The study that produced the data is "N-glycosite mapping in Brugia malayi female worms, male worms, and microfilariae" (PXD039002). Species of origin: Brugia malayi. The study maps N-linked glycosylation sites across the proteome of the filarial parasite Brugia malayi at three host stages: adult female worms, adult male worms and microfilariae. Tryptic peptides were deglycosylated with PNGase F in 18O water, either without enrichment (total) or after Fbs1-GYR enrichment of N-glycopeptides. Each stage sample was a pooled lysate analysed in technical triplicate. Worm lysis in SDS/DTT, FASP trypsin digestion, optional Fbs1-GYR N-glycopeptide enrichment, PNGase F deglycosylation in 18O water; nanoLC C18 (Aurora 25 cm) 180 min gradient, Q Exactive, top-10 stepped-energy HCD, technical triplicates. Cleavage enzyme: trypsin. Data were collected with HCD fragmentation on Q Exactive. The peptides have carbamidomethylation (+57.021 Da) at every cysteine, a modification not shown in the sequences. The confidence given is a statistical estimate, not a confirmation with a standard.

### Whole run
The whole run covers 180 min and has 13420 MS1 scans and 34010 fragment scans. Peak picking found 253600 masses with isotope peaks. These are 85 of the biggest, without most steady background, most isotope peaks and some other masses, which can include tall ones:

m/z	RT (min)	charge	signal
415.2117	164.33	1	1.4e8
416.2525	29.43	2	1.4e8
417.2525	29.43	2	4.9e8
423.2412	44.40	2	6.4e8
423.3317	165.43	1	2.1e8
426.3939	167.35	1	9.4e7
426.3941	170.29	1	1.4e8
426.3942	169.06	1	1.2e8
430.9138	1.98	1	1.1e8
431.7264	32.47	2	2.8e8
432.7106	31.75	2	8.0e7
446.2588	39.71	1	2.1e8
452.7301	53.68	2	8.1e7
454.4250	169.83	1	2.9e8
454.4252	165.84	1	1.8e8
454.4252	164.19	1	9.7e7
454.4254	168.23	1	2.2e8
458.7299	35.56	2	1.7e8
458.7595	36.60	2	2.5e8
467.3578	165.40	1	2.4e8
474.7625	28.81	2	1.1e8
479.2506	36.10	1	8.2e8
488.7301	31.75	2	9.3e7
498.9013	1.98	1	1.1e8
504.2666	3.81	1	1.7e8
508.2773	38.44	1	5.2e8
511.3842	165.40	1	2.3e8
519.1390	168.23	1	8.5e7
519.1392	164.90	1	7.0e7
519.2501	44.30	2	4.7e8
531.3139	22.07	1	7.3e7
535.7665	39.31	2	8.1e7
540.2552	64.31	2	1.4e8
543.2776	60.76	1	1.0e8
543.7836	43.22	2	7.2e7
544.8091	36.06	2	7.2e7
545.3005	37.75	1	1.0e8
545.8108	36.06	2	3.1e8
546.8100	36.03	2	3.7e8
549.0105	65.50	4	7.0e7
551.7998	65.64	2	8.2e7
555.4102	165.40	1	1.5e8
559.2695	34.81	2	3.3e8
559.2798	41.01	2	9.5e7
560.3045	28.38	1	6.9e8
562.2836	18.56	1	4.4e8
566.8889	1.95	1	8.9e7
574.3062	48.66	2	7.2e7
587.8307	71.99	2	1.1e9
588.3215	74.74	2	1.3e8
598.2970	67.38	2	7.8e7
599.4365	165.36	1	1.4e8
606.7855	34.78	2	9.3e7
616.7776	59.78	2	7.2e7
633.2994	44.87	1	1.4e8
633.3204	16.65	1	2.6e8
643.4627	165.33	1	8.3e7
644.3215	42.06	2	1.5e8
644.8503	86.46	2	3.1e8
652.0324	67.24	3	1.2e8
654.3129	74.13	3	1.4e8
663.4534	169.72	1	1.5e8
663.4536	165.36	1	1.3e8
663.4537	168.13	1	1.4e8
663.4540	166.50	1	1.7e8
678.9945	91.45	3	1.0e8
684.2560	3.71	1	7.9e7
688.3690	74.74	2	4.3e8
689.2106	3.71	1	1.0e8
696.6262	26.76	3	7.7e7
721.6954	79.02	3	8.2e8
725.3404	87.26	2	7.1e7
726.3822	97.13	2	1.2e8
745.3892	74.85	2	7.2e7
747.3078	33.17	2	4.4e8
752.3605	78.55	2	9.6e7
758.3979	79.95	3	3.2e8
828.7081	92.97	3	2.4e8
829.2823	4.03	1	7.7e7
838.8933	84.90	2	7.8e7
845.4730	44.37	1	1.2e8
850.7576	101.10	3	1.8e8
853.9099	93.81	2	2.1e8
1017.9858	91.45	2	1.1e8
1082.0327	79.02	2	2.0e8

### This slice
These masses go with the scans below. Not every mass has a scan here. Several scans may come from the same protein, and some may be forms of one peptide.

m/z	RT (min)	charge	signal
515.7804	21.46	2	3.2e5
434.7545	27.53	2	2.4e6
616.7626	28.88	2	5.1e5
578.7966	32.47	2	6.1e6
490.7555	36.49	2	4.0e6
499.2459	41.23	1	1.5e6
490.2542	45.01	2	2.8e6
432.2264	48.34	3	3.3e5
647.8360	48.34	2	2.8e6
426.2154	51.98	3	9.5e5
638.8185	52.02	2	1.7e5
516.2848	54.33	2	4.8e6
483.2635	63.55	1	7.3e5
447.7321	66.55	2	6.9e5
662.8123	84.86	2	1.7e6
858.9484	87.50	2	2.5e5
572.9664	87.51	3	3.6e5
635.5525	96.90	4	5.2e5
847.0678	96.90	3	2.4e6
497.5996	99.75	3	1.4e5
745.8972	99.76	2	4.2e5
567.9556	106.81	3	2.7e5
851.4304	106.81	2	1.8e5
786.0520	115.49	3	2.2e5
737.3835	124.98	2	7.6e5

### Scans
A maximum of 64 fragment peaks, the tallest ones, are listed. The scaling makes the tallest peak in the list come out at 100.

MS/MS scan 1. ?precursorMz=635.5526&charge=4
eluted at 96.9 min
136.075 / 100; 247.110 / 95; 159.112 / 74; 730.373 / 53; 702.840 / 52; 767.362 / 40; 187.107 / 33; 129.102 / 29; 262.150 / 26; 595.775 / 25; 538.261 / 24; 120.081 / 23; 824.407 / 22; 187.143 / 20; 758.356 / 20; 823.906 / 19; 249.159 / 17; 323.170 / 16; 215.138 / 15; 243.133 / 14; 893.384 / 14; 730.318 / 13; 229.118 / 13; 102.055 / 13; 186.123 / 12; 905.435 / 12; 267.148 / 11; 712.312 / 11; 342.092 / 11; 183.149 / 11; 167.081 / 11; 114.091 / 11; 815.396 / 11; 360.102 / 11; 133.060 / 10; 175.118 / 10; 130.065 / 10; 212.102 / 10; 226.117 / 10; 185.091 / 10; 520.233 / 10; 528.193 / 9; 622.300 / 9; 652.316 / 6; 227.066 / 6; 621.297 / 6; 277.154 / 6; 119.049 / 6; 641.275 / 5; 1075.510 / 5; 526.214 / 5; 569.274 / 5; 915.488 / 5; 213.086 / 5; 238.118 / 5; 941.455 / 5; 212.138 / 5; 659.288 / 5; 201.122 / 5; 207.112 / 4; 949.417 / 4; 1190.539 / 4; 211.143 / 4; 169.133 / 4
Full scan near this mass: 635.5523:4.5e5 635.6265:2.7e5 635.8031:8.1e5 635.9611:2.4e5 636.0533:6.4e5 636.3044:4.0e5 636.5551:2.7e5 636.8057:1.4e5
Ions assigned: [(175.12, "y1"), (262.15, "y2"), (520.23, "y4"), (730.37, "y6"), (915.49, "y8"), (1075.51, "y9"), (538.26, "y9(2+)"), (1190.54, "y10"), (595.78, "y10(2+)"), (652.32, "y11(2+)"), (702.84, "y12(2+)"), (767.36, "y13(2+)"), (823.91, "y14(2+)"), (905.44, "y15(2+)"), (187.11, "b2"), (659.29, "b6"), (730.32, "b7"), (893.38, "b8"), (758.36, "y13-H2O(2+)"), (815.40, "y14-NH3(2+)"), (528.19, "b5-H2O"), (641.28, "b6-H2O"), (712.31, "b7-H2O"), (159.11, "a2"), (183.15, "int(PI-CO)"), (186.12, "int(GK)"), (187.14, "int(TI-CO)"), (201.12, "int(VE-CO)"), (211.14, "int(PI)"), (215.14, "int(TI)"), (229.12, "int(VE)"), (243.13, "int(LE)"), (249.16, "int(YL-CO)"), (277.15, "int(YL)"), (342.09, "int(EDD-H2O)"), (360.10, "int(EDD)"), (102.06, "Imm-E"), (136.08, "Imm-Y"), (824.41, "y14(2+) M+1")]
Peptide: SVEDDLAYLETIDCGKPIEESR
Reliability: very high
Source protein: Aldedh domain-containing protein (Bma-alh-11, A0A4E9F583)

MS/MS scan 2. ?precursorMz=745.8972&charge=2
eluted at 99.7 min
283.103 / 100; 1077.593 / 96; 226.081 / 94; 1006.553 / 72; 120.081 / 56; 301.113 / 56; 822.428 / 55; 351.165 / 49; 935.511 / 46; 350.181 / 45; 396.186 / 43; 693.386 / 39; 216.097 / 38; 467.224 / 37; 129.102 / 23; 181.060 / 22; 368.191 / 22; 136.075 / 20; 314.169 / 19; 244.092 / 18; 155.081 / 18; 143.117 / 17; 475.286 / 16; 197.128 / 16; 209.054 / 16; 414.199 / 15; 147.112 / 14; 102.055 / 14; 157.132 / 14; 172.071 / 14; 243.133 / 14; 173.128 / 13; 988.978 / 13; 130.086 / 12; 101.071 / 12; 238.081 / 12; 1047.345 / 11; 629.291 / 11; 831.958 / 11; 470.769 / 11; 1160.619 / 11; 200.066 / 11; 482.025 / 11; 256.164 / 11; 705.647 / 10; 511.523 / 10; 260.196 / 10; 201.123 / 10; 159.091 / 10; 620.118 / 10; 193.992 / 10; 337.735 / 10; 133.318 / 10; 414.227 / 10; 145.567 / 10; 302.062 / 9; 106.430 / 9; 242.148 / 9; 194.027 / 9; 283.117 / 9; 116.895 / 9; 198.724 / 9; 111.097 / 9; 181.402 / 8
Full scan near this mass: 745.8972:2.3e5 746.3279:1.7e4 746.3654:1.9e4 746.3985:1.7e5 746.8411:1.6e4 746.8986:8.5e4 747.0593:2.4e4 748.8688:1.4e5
Ions assigned: [(147.11, "y1"), (260.20, "y2"), (475.29, "y4"), (693.39, "y6"), (822.43, "y7"), (935.51, "y8"), (1006.55, "y9"), (1077.59, "y10"), (244.09, "b2"), (301.11, "b3"), (414.20, "b4"), (129.10, "y1-H2O"), (130.09, "y1-NH3"), (226.08, "b2-H2O"), (283.10, "b3-H2O"), (396.19, "b4-H2O"), (467.22, "b5-H2O"), (102.06, "a1"), (216.10, "a2"), (172.07, "int(NG)"), (242.15, "int(QL)"), (243.13, "int(LE)"), (256.16, "int(IAA)"), (314.17, "int(ALE)"), (101.07, "Imm-Q"), (120.08, "Imm-F")]
Peptide: ENGIAALEAFSQLK
Reliability: very high
Source protein: Aldedh domain-containing protein (Bma-alh-11, A0A4E9F583)

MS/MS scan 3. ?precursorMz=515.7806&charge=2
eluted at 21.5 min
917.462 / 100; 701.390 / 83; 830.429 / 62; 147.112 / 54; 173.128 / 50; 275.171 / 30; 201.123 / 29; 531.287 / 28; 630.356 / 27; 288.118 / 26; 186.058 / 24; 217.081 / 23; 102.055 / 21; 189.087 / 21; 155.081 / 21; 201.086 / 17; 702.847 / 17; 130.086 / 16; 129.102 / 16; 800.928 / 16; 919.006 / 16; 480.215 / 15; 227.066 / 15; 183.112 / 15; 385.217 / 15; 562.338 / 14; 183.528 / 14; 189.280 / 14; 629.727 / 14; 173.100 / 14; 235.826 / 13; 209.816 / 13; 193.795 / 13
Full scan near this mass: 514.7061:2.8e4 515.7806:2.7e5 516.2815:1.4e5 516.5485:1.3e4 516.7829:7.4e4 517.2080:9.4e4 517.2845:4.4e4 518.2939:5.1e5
Ions assigned: [(147.11, "y1"), (275.17, "y3"), (531.29, "y5"), (630.36, "y6"), (701.39, "y7"), (830.43, "y8"), (917.46, "y9"), (201.12, "b2"), (129.10, "y1-H2O"), (130.09, "y1-NH3"), (385.22, "y4-H2O"), (183.11, "b2-H2O"), (173.13, "a2"), (189.09, "int(SE-CO)"), (201.09, "int(EA)"), (217.08, "int(SE)"), (288.12, "int(SEA)"), (102.06, "Imm-E")]
Peptide: ISEAVQQGAK
Reliability: very high
Source protein: Aldedh domain-containing protein (Bma-alh-11, A0A4E9F583)

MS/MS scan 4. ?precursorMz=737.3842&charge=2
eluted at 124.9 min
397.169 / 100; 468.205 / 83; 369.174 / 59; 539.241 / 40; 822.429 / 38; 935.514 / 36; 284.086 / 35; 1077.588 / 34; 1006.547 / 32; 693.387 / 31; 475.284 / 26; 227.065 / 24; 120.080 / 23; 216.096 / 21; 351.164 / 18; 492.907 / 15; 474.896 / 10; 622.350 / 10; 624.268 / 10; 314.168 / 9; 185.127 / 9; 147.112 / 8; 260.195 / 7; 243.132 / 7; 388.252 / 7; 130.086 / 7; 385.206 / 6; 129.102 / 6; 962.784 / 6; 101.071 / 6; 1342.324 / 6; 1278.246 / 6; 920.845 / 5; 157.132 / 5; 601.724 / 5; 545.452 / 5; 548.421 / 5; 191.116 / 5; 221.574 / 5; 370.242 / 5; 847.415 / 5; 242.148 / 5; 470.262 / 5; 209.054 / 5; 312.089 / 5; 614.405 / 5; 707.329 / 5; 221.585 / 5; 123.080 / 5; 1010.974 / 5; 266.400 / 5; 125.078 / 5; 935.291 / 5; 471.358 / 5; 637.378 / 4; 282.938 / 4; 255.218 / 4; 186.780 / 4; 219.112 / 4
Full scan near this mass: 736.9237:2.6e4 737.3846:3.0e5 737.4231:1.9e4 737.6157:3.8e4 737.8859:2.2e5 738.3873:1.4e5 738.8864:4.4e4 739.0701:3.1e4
Compared with scan 2, this peptide measures about 17.03 Da lighter. Shared peaks include scan 2's y1, y2, y4, y6, y7, y8, y9 and y10. Moved by the same mass: scan 2's b2 to 227.07, b3 to 284.09, b4 to 397.17.
Ions assigned: [(147.11, "y1"), (260.20, "y2"), (388.25, "y3"), (475.28, "y4"), (622.35, "y5"), (693.39, "y6"), (822.43, "y7"), (935.51, "y8"), (1006.55, "y9"), (1077.59, "y10"), (227.07, "b2"), (284.09, "b3"), (397.17, "b4"), (468.21, "b5"), (539.24, "b6"), (129.10, "y1-H2O"), (130.09, "y1-NH3"), (370.24, "y3-H2O"), (209.05, "b2-H2O"), (369.17, "a4"), (157.13, "int(IA-CO)"), (185.13, "int(IA)"), (191.12, "int(AF-CO)"), (216.10, "int(SQ)"), (219.11, "int(AF)"), (242.15, "int(QL)"), (243.13, "int(LE)"), (314.17, "int(ALE)"), (385.21, "int(AALE)"), (101.07, "Imm-Q"), (120.08, "Imm-F")]
Peptide: EN(-nh3)GIAALEAFSQLK
Reliability: moderate
Source protein: Aldedh domain-containing protein (Bma-alh-11, A0A4E9F583), if the peptide is right

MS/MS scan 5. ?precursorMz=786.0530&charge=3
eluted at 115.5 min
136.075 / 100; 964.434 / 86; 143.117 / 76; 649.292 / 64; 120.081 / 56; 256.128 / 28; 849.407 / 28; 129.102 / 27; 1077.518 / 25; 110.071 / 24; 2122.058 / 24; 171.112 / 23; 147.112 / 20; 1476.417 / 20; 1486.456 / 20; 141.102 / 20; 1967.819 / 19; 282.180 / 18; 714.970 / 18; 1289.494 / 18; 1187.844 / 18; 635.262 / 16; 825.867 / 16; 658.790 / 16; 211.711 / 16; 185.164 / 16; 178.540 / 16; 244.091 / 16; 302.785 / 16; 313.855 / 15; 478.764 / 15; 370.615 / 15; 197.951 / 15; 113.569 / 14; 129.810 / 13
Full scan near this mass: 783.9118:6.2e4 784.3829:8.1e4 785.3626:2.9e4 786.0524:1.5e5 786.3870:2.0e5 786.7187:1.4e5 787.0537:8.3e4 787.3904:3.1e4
Ions assigned: [(147.11, "y1"), (649.29, "y5"), (849.41, "y7"), (964.43, "y8"), (1077.52, "y9"), (171.11, "b2"), (635.26, "b6"), (129.10, "y1-H2O"), (143.12, "a2"), (244.09, "int(NE)"), (256.13, "int(SPA)"), (282.18, "int(PAI)"), (136.08, "Imm-Y")]
Peptide: GLEN(deam)GYYLSPAILDSINEQMK
Reliability: high
Source protein: Aldedh domain-containing protein (Bma-alh-11, A0A4E9F583)

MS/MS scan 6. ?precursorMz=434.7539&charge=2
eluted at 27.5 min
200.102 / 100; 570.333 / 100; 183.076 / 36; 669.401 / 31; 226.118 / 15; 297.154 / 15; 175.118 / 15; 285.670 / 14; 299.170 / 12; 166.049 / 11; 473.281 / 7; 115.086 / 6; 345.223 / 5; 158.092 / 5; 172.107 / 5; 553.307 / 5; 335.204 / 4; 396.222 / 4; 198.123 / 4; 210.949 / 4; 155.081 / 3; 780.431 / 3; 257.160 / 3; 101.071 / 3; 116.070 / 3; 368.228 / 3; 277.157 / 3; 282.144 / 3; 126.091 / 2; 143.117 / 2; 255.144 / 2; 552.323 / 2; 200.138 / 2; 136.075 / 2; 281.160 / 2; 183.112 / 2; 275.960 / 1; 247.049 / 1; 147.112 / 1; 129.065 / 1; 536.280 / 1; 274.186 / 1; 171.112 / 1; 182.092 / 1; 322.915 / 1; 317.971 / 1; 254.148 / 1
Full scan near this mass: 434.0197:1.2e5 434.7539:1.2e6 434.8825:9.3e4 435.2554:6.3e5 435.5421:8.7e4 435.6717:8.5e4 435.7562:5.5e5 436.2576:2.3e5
Ions assigned: [(175.12, "y1"), (274.19, "y2"), (345.22, "y3"), (473.28, "y4"), (570.33, "y5"), (285.67, "y5(2+)"), (669.40, "y6"), (335.20, "y6(2+)"), (200.10, "b2"), (299.17, "b3"), (396.22, "b4"), (158.09, "y1-NH3"), (257.16, "y2-NH3"), (553.31, "y5-NH3"), (277.16, "y5-NH3(2+)"), (780.43, "y7-NH3"), (182.09, "b2-H2O"), (183.08, "b2-NH3"), (281.16, "b3-H2O"), (282.14, "b3-NH3"), (172.11, "a2"), (368.23, "a4"), (143.12, "int(AV-CO)"), (171.11, "int(AV)"), (198.12, "int(PQ-CO)"), (226.12, "int(PQ)"), (297.15, "int(PQA)"), (101.07, "Imm-Q")]
Peptide: AQVPQAVR
Reliability: very high
Source protein: Aldedh domain-containing protein (Bma-alh-11, A0A4E9F583)

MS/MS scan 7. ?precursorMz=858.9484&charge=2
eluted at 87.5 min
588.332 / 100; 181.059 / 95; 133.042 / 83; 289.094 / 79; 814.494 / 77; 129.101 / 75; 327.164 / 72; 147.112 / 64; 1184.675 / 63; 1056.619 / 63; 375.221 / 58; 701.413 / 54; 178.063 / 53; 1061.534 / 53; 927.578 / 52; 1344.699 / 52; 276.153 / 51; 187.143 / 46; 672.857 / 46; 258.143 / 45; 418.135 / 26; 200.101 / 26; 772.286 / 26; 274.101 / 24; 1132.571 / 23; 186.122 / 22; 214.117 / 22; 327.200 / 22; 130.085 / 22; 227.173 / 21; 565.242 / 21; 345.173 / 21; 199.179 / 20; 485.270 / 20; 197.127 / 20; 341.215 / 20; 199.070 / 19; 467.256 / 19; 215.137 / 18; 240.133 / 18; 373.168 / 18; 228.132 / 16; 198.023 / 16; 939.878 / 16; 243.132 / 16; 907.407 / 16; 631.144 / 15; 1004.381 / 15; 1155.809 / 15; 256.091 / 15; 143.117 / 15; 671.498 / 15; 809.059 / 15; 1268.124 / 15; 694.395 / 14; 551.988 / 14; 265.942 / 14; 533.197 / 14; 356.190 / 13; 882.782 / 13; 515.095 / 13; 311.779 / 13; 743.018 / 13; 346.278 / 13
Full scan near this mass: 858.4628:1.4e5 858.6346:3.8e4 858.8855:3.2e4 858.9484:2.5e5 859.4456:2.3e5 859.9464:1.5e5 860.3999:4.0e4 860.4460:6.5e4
Ions assigned: [(147.11, "y1"), (276.15, "y2"), (375.22, "y3"), (588.33, "y5"), (701.41, "y6"), (814.49, "y7"), (927.58, "y8"), (1056.62, "y9"), (1184.68, "y10"), (1344.70, "y11"), (672.86, "y11(2+)"), (274.10, "b3"), (373.17, "b4"), (533.20, "b5"), (129.10, "y1-H2O"), (130.09, "y1-NH3"), (258.14, "y2-H2O"), (199.07, "b2-H2O"), (256.09, "b3-H2O"), (772.29, "b7-H2O"), (345.17, "a4"), (186.12, "int(NV-CO)"), (199.18, "int(LL-CO)"), (214.12, "int(NV)"), (215.14, "int(EL-CO)"), (227.17, "int(LL)"), (228.13, "int(IN)"), (243.13, "int(EL)"), (289.09, "int(CQ)"), (327.20, "int(INV)"), (341.22, "int(LIN)"), (418.14, "int(CQE)"), (133.04, "Imm-C(cam)")]
Peptide: ESGVCQELLINVVEK
Reliability: very high
Source protein: Aldedh domain-containing protein (Bma-alh-11, A0A4E9F583)

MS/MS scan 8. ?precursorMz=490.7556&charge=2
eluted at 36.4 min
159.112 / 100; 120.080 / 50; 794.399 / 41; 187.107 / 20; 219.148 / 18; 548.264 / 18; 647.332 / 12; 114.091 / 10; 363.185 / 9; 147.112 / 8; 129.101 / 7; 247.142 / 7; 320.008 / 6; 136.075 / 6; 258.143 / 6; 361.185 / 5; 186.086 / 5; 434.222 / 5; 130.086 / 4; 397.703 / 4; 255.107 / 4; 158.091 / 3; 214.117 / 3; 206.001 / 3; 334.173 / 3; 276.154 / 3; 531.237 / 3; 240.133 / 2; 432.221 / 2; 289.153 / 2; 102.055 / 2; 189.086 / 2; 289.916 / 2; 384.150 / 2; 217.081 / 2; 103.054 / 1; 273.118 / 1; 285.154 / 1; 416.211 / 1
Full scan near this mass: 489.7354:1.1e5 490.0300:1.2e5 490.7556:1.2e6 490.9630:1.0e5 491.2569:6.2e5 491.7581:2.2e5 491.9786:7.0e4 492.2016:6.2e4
Ions assigned: [(147.11, "y1"), (276.15, "y2"), (363.19, "y3"), (434.22, "y4"), (548.26, "y5"), (647.33, "y6"), (794.40, "y7"), (397.70, "y7(2+)"), (187.11, "b2"), (334.17, "b3"), (129.10, "y1-H2O"), (130.09, "y1-NH3"), (258.14, "y2-H2O"), (416.21, "y4-H2O"), (531.24, "y5-NH3"), (159.11, "a2"), (158.09, "int(NA-CO)"), (186.09, "int(NA)"), (189.09, "int(SE-CO)"), (214.12, "int(VN)"), (217.08, "int(SE)"), (219.15, "int(VF-CO)"), (247.14, "int(VF)"), (255.11, "int(NAS-H2O)"), (273.12, "int(NAS)"), (285.15, "int(VNA)"), (361.19, "int(FVN)"), (432.22, "int(FVNA)"), (102.06, "Imm-E"), (120.08, "Imm-F")]
Peptide: SVFVNASEK
Reliability: very high
Source protein: Aldedh domain-containing protein (Bma-alh-11, A0A4E9F583)

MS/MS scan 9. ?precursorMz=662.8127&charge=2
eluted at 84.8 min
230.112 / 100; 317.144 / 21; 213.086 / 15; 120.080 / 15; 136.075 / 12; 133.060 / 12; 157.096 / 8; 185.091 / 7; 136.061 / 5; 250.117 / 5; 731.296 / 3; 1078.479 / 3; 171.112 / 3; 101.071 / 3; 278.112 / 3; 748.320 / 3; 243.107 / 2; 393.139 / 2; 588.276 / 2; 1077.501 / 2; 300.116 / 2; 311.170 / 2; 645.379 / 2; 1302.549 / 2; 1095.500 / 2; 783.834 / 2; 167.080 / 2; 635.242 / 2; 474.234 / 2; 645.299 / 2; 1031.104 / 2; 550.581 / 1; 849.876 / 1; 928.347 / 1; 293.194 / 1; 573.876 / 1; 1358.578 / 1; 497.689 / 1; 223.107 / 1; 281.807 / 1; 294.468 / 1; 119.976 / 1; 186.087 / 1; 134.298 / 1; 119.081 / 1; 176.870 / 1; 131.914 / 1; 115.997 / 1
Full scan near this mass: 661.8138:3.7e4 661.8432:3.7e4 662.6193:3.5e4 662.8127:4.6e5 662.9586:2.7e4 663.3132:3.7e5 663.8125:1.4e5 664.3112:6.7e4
Ions assigned: [(133.06, "y1"), (230.11, "y2"), (317.14, "y3"), (171.11, "b2"), (748.32, "b7"), (1095.50, "b10"), (213.09, "y2-NH3"), (300.12, "y3-NH3"), (731.30, "b7-NH3"), (1077.50, "b10-H2O"), (1078.48, "b10-NH3"), (157.10, "int(SP-CO)"), (167.08, "int(SP-H2O)"), (185.09, "int(SP)"), (186.09, "int(AN)"), (243.11, "int(GAN)"), (250.12, "int(NY-CO)"), (278.11, "int(NY)"), (393.14, "int(YND)"), (120.08, "Imm-F"), (136.08, "Imm-Y")]
Peptide: LGANYNDIFSPN
Reliability: moderate
Source protein: Aldedh domain-containing protein (Bma-alh-11, A0A4E9F583), if the peptide is right

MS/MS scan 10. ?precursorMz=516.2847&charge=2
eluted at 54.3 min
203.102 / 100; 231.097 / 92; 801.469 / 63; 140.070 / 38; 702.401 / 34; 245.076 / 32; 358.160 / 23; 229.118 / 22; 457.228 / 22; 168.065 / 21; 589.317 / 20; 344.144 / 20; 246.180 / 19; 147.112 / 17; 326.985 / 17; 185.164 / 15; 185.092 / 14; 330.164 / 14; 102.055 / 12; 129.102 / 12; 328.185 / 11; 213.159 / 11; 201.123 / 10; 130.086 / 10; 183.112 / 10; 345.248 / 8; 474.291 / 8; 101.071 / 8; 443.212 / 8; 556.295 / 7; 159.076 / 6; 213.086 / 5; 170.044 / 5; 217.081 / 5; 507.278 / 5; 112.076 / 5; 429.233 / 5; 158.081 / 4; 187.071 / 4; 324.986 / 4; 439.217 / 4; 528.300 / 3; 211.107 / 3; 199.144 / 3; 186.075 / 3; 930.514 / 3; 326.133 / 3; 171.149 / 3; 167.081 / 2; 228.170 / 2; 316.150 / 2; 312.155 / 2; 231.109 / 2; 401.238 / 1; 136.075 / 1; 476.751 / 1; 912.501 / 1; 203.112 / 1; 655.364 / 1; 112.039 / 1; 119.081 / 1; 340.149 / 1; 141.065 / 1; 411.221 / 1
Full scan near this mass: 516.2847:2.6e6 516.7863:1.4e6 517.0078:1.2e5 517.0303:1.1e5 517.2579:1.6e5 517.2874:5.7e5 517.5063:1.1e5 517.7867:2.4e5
Ions assigned: [(147.11, "y1"), (246.18, "y2"), (345.25, "y3"), (474.29, "y4"), (589.32, "y5"), (702.40, "y6"), (801.47, "y7"), (401.24, "y7(2+)"), (930.51, "y8"), (231.10, "b2"), (330.16, "b3"), (129.10, "y1-H2O"), (130.09, "y1-NH3"), (228.17, "y2-H2O"), (912.50, "y8-H2O"), (213.09, "b2-H2O"), (312.16, "b3-H2O"), (203.10, "a2"), (507.28, "p-H2O(2+)"), (171.15, "int(VV-CO)"), (185.16, "int(VI-CO)"), (199.14, "int(VV)"), (201.12, "int(EV-CO)"), (211.11, "int(EV-H2O)"), (213.16, "int(VI)"), (217.08, "int(DE-CO)"), (229.12, "int(EV)"), (245.08, "int(DE)"), (326.13, "int(DEV-H2O)"), (328.19, "int(VID)"), (340.15, "int(IDE-H2O)"), (344.14, "int(DEV)"), (358.16, "int(IDE)"), (443.21, "int(DEVV)"), (457.23, "int(EVID)"), (102.06, "Imm-E")]
Peptide: TEVIDEVVK
Reliability: very high
Source protein: Aldedh domain-containing protein (Bma-alh-11, A0A4E9F583)

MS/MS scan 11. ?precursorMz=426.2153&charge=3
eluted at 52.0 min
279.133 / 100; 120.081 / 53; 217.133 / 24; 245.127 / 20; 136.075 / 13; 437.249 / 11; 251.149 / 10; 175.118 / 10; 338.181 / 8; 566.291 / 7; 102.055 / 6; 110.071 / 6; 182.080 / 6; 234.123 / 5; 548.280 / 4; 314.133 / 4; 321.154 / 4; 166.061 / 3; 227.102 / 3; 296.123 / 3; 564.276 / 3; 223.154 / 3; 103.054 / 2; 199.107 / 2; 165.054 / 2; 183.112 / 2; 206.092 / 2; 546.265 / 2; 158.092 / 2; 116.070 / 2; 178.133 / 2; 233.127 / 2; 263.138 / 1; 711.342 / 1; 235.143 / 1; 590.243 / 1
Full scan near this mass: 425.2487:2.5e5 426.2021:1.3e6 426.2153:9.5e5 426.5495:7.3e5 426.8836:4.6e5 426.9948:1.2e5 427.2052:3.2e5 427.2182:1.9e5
Ions assigned: [(175.12, "y1"), (338.18, "y2"), (437.25, "y3"), (566.29, "y4"), (251.15, "b2"), (564.28, "b5"), (711.34, "b6"), (158.09, "y1-NH3"), (321.15, "y2-NH3"), (548.28, "y4-H2O"), (546.27, "b5-H2O"), (223.15, "a2"), (199.11, "int(PE-CO)"), (227.10, "int(PE)"), (235.14, "int(VY-CO)"), (263.14, "int(VY)"), (296.12, "int(PES-H2O)"), (314.13, "int(PES)"), (590.24, "int(PESFE)"), (102.06, "Imm-E"), (110.07, "Imm-H"), (120.08, "Imm-F"), (136.08, "Imm-Y")]
Peptide: LHPESFEVYR
Reliability: very high
Source protein: Aldedh domain-containing protein (Bma-alh-11, A0A4E9F583)

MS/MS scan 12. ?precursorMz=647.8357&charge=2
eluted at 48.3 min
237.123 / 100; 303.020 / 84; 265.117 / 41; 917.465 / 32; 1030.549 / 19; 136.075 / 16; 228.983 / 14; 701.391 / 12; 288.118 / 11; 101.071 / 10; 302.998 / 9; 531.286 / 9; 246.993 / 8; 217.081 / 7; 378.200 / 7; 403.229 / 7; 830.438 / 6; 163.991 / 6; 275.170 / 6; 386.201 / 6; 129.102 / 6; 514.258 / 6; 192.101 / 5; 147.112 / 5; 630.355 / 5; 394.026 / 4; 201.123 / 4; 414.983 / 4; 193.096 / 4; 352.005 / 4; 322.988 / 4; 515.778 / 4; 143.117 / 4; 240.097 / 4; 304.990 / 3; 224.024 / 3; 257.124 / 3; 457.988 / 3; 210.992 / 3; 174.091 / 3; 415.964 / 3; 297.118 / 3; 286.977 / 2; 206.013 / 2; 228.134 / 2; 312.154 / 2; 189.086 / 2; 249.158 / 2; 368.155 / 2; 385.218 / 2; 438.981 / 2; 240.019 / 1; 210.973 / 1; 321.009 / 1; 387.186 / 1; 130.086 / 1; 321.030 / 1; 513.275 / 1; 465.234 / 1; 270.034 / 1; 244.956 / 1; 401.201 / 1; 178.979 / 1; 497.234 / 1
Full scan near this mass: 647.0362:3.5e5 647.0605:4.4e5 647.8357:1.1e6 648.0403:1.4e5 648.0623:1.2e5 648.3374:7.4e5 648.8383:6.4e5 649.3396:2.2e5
Relative to scan 3, this peptide measures about 264.11 Da heavier. Recurring here: scan 3's y1, y3, y5, y6, y7, y8 and y9. Shifted by that mass: scan 3's b2 to 465.23 (b4 here).
Ions assigned: [(147.11, "y1"), (275.17, "y3"), (403.23, "y4"), (531.29, "y5"), (630.36, "y6"), (701.39, "y7"), (830.44, "y8"), (917.47, "y9"), (1030.55, "y10"), (515.78, "y10(2+)"), (265.12, "b2"), (378.20, "b3"), (465.23, "b4"), (129.10, "y1-H2O"), (130.09, "y1-NH3"), (201.12, "y2-NH3"), (385.22, "y4-H2O"), (386.20, "y4-NH3"), (514.26, "y5-NH3"), (237.12, "a2"), (189.09, "int(SE-CO)"), (217.08, "int(SE)"), (228.13, "int(VQ)"), (257.12, "int(QQ)"), (288.12, "int(SEA)"), (387.19, "int(SEAV)"), (401.20, "int(ISEA)"), (101.07, "Imm-Q"), (136.08, "Imm-Y")]
Peptide: TYISEAVQQGAK
Reliability: very high
Source protein: Aldedh domain-containing protein (Bma-alh-11, A0A4E9F583)

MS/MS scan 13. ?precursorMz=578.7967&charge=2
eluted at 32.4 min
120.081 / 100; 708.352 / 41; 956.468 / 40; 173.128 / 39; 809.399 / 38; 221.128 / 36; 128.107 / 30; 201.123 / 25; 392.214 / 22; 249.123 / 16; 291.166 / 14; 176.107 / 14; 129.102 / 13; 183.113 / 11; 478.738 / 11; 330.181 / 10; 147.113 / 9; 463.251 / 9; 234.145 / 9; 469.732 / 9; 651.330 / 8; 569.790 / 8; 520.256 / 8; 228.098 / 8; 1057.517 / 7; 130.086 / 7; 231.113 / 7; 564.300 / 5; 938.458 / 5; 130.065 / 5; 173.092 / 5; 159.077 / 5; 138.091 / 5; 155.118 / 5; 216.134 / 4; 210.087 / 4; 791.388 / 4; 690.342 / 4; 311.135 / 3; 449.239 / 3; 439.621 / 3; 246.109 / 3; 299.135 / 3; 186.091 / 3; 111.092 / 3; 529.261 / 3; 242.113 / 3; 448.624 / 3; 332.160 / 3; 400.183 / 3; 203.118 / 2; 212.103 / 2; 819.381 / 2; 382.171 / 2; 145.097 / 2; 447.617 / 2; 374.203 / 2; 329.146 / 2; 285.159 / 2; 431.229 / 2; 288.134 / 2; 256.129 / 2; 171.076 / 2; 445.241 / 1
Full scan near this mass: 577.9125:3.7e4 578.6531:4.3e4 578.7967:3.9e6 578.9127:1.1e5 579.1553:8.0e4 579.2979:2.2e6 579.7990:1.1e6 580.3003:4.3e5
Ions assigned: [(147.11, "y1"), (234.15, "y2"), (291.17, "y3"), (392.21, "y4"), (463.25, "y5"), (564.30, "y6"), (651.33, "y7"), (708.35, "y8"), (809.40, "y9"), (956.47, "y10"), (478.74, "y10(2+)"), (1057.52, "y11"), (529.26, "y11(2+)"), (201.12, "b2"), (449.24, "b4"), (129.10, "y1-H2O"), (130.09, "y1-NH3"), (216.13, "y2-H2O"), (374.20, "y4-H2O"), (445.24, "y5-H2O"), (690.34, "y8-H2O"), (791.39, "y9-H2O"), (938.46, "y10-H2O"), (469.73, "y10-H2O(2+)"), (520.26, "y11-H2O(2+)"), (183.11, "b2-H2O"), (330.18, "b3-H2O"), (431.23, "b4-H2O"), (173.13, "a2"), (569.79, "p-H2O(2+)"), (145.10, "int(TA-CO)"), (159.08, "int(TG)"), (173.09, "int(TA)"), (221.13, "int(TF-CO)"), (228.10, "int(TGS-H2O)"), (231.11, "int(TF-H2O)"), (246.11, "int(TGS)"), (249.12, "int(TF)"), (120.08, "Imm-F")]
Peptide: VTFTGSTATGSK
Reliability: very high
Source protein: Aldedh domain-containing protein (Bma-alh-11, A0A4E9F583)

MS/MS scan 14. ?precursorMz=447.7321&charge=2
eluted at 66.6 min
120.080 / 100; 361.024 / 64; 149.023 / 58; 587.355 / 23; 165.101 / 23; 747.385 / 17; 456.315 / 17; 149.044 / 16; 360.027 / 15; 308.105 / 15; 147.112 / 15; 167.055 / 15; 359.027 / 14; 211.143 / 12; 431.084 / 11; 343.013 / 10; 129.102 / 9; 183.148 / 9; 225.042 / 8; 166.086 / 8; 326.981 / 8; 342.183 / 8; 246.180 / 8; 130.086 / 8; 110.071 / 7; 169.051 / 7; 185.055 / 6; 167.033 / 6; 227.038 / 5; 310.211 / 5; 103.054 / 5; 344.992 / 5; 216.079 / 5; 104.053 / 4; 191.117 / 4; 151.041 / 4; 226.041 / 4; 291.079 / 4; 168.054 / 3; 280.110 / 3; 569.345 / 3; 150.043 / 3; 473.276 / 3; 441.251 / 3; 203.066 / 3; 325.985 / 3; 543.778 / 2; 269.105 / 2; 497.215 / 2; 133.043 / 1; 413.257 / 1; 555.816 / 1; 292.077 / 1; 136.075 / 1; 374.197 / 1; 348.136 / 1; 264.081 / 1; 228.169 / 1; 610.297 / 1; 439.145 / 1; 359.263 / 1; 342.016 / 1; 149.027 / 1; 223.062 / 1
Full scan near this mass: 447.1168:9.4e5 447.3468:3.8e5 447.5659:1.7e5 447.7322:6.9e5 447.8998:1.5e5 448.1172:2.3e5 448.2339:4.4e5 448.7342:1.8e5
Ions assigned: [(147.11, "y1"), (246.18, "y2"), (359.26, "y3"), (456.32, "y4"), (587.36, "y5"), (747.39, "y6"), (374.20, "y6(2+)"), (308.11, "b2"), (439.15, "b3"), (129.10, "y1-H2O"), (130.09, "y1-NH3"), (228.17, "y2-H2O"), (280.11, "a2"), (310.21, "int(PLV)"), (342.18, "int(MPL)"), (441.25, "int(MPLV)"), (104.05, "Imm-M"), (120.08, "Imm-F"), (133.04, "Imm-C(cam)")]
Peptide: FCMPLVK
Reliability: very high
Source protein: Aldedh domain-containing protein (Bma-alh-11, A0A4E9F583)

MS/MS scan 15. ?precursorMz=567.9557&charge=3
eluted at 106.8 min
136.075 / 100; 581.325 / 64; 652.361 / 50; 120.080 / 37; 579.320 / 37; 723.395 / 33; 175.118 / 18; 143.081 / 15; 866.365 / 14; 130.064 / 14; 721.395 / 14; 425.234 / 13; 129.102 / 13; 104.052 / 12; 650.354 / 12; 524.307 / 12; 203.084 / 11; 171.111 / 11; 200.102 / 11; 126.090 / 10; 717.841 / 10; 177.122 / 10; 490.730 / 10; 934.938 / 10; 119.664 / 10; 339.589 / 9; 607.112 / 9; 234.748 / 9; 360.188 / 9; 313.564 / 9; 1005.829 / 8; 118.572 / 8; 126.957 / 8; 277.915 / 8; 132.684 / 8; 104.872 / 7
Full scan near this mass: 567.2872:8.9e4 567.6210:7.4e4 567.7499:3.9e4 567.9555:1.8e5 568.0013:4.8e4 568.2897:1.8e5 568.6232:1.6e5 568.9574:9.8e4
Ions assigned: [(175.12, "y1"), (579.32, "y5"), (650.35, "y6"), (721.40, "y7"), (203.08, "b2"), (866.37, "b8"), (200.10, "int(AAG)"), (104.05, "Imm-M"), (120.08, "Imm-F"), (136.08, "Imm-Y")]
Peptide: MANDTLYGLAAGVFTR as its M+2 isotope
Reliability: high
Source protein: Aldedh domain-containing protein (Bma-alh-11, A0A4E9F583)

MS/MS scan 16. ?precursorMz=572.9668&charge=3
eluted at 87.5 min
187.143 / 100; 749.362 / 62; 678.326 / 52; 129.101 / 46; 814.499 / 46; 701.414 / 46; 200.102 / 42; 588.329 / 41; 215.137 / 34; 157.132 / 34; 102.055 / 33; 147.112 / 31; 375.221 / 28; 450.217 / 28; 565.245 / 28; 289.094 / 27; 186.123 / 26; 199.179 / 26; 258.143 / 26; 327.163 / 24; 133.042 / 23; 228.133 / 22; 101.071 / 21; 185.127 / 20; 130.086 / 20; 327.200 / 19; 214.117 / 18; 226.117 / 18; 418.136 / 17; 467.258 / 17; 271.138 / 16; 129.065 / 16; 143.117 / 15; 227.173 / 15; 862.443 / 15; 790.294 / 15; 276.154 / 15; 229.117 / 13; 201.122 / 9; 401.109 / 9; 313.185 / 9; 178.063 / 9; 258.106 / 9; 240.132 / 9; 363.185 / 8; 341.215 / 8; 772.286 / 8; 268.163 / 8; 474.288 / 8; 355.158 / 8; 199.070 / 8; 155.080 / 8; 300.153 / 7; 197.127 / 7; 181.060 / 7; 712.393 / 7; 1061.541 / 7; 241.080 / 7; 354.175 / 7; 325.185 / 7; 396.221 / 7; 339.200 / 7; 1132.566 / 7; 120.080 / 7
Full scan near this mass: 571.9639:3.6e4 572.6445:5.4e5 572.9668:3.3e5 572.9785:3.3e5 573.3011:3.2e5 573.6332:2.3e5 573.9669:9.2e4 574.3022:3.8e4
Same neutral mass as scan 7, in a different charge state and at about the same time. Shared peaks include scan 7's y1, y2, y3, y5, y6 and y7.
Ions assigned: [(147.11, "y1"), (276.15, "y2"), (375.22, "y3"), (474.29, "y4"), (588.33, "y5"), (701.41, "y6"), (814.50, "y7"), (790.29, "b7"), (129.10, "y1-H2O"), (130.09, "y1-NH3"), (258.14, "y2-H2O"), (199.07, "b2-H2O"), (355.16, "b4-H2O"), (772.29, "b7-H2O"), (102.06, "a1"), (313.19, "int(NVV)"), (327.20, "int(INV)"), (341.22, "int(LIN)"), (418.14, "int(CQE)"), (101.07, "Imm-Q"), (133.04, "Imm-C(cam)")]
Peptide: ESGVCQELLINVVEK
Reliability: very high
Source protein: Aldedh domain-containing protein (Bma-alh-11, A0A4E9F583)
Apparently also in the isolation window: TLAGAAVAGAALAIDSSEK (3+), giving b2 215.14, y3 363.19, y4 450.22, y5 565.25, y6 678.33, b9 712.39, y7 749.36, y8 862.44, y11 1061.54

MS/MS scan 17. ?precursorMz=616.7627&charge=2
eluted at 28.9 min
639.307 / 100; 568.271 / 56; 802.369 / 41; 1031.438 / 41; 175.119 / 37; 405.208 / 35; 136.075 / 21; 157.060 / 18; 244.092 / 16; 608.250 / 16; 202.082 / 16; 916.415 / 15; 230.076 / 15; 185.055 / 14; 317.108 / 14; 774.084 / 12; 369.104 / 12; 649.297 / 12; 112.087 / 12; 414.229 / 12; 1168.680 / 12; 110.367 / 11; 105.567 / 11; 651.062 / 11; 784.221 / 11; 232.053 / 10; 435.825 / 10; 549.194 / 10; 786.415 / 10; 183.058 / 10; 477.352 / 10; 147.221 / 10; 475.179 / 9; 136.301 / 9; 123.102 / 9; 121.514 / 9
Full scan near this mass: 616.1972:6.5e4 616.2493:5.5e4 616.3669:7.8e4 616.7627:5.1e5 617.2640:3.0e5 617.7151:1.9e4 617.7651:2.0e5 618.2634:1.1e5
Ions assigned: [(175.12, "y1"), (405.21, "y3"), (568.27, "y4"), (639.31, "y5"), (802.37, "y6"), (916.42, "y7"), (1031.44, "y8"), (202.08, "b2"), (317.11, "b3"), (185.06, "b2-NH3"), (608.25, "p-NH3(2+)"), (230.08, "int(ND)"), (112.09, "Imm-R-NH3"), (136.08, "Imm-Y")]
Peptide: SNDNYAYTER
Reliability: very high
Source protein: Aldedh domain-containing protein (Bma-alh-11, A0A4E9F583)

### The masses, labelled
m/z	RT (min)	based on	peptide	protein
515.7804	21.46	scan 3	ISEAVQQGAK	Bma-alh-11
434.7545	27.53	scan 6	AQVPQAVR	Bma-alh-11
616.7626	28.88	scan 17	SNDNYAYTER	Bma-alh-11
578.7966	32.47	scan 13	VTFTGSTATGSK	Bma-alh-11
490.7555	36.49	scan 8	SVFVNASEK	Bma-alh-11
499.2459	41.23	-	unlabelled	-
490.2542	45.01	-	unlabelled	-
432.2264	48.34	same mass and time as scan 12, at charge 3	TYISEAVQQGAK	Bma-alh-11
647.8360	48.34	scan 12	TYISEAVQQGAK	Bma-alh-11
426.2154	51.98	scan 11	LHPESFEVYR	Bma-alh-11
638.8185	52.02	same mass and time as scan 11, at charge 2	LHPESFEVYR	Bma-alh-11
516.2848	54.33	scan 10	TEVIDEVVK	Bma-alh-11
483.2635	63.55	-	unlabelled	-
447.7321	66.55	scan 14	FCMPLVK	Bma-alh-11
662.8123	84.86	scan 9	LGANYNDIFSPN (uncertain)	Bma-alh-11, if the peptide is right
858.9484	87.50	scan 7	ESGVCQELLINVVEK	Bma-alh-11
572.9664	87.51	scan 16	ESGVCQELLINVVEK	Bma-alh-11
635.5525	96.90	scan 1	SVEDDLAYLETIDCGKPIEESR	Bma-alh-11
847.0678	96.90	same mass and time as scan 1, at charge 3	SVEDDLAYLETIDCGKPIEESR	Bma-alh-11
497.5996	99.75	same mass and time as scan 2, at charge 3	ENGIAALEAFSQLK	Bma-alh-11
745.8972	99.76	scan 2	ENGIAALEAFSQLK	Bma-alh-11
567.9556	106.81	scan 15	MANDTLYGLAAGVFTR as its M+2 isotope	Bma-alh-11
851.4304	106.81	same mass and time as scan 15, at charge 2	MANDTLYGLAAGVFTR as its M+2 isotope	Bma-alh-11
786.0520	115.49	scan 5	GLEN(deam)GYYLSPAILDSINEQMK	Bma-alh-11
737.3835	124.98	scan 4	EN(-nh3)GIAALEAFSQLK (uncertain)	Bma-alh-11, if the peptide is right

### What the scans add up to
- Scans 1, 2, 3, 5, 6, 7, 8, 10, 11, 12, 13, 14, 15, 16 and 17: 14 peptides of Aldedh domain-containing protein (Bma-alh-11, A0A4E9F583). These scans cover residues 60-92, 197-203, 249-257, 287-308, 336-345, 429-440, 544-555, 567-587, 612-627 and 669-691 of its 697 residues. Scans 4 and 9 may belong here too.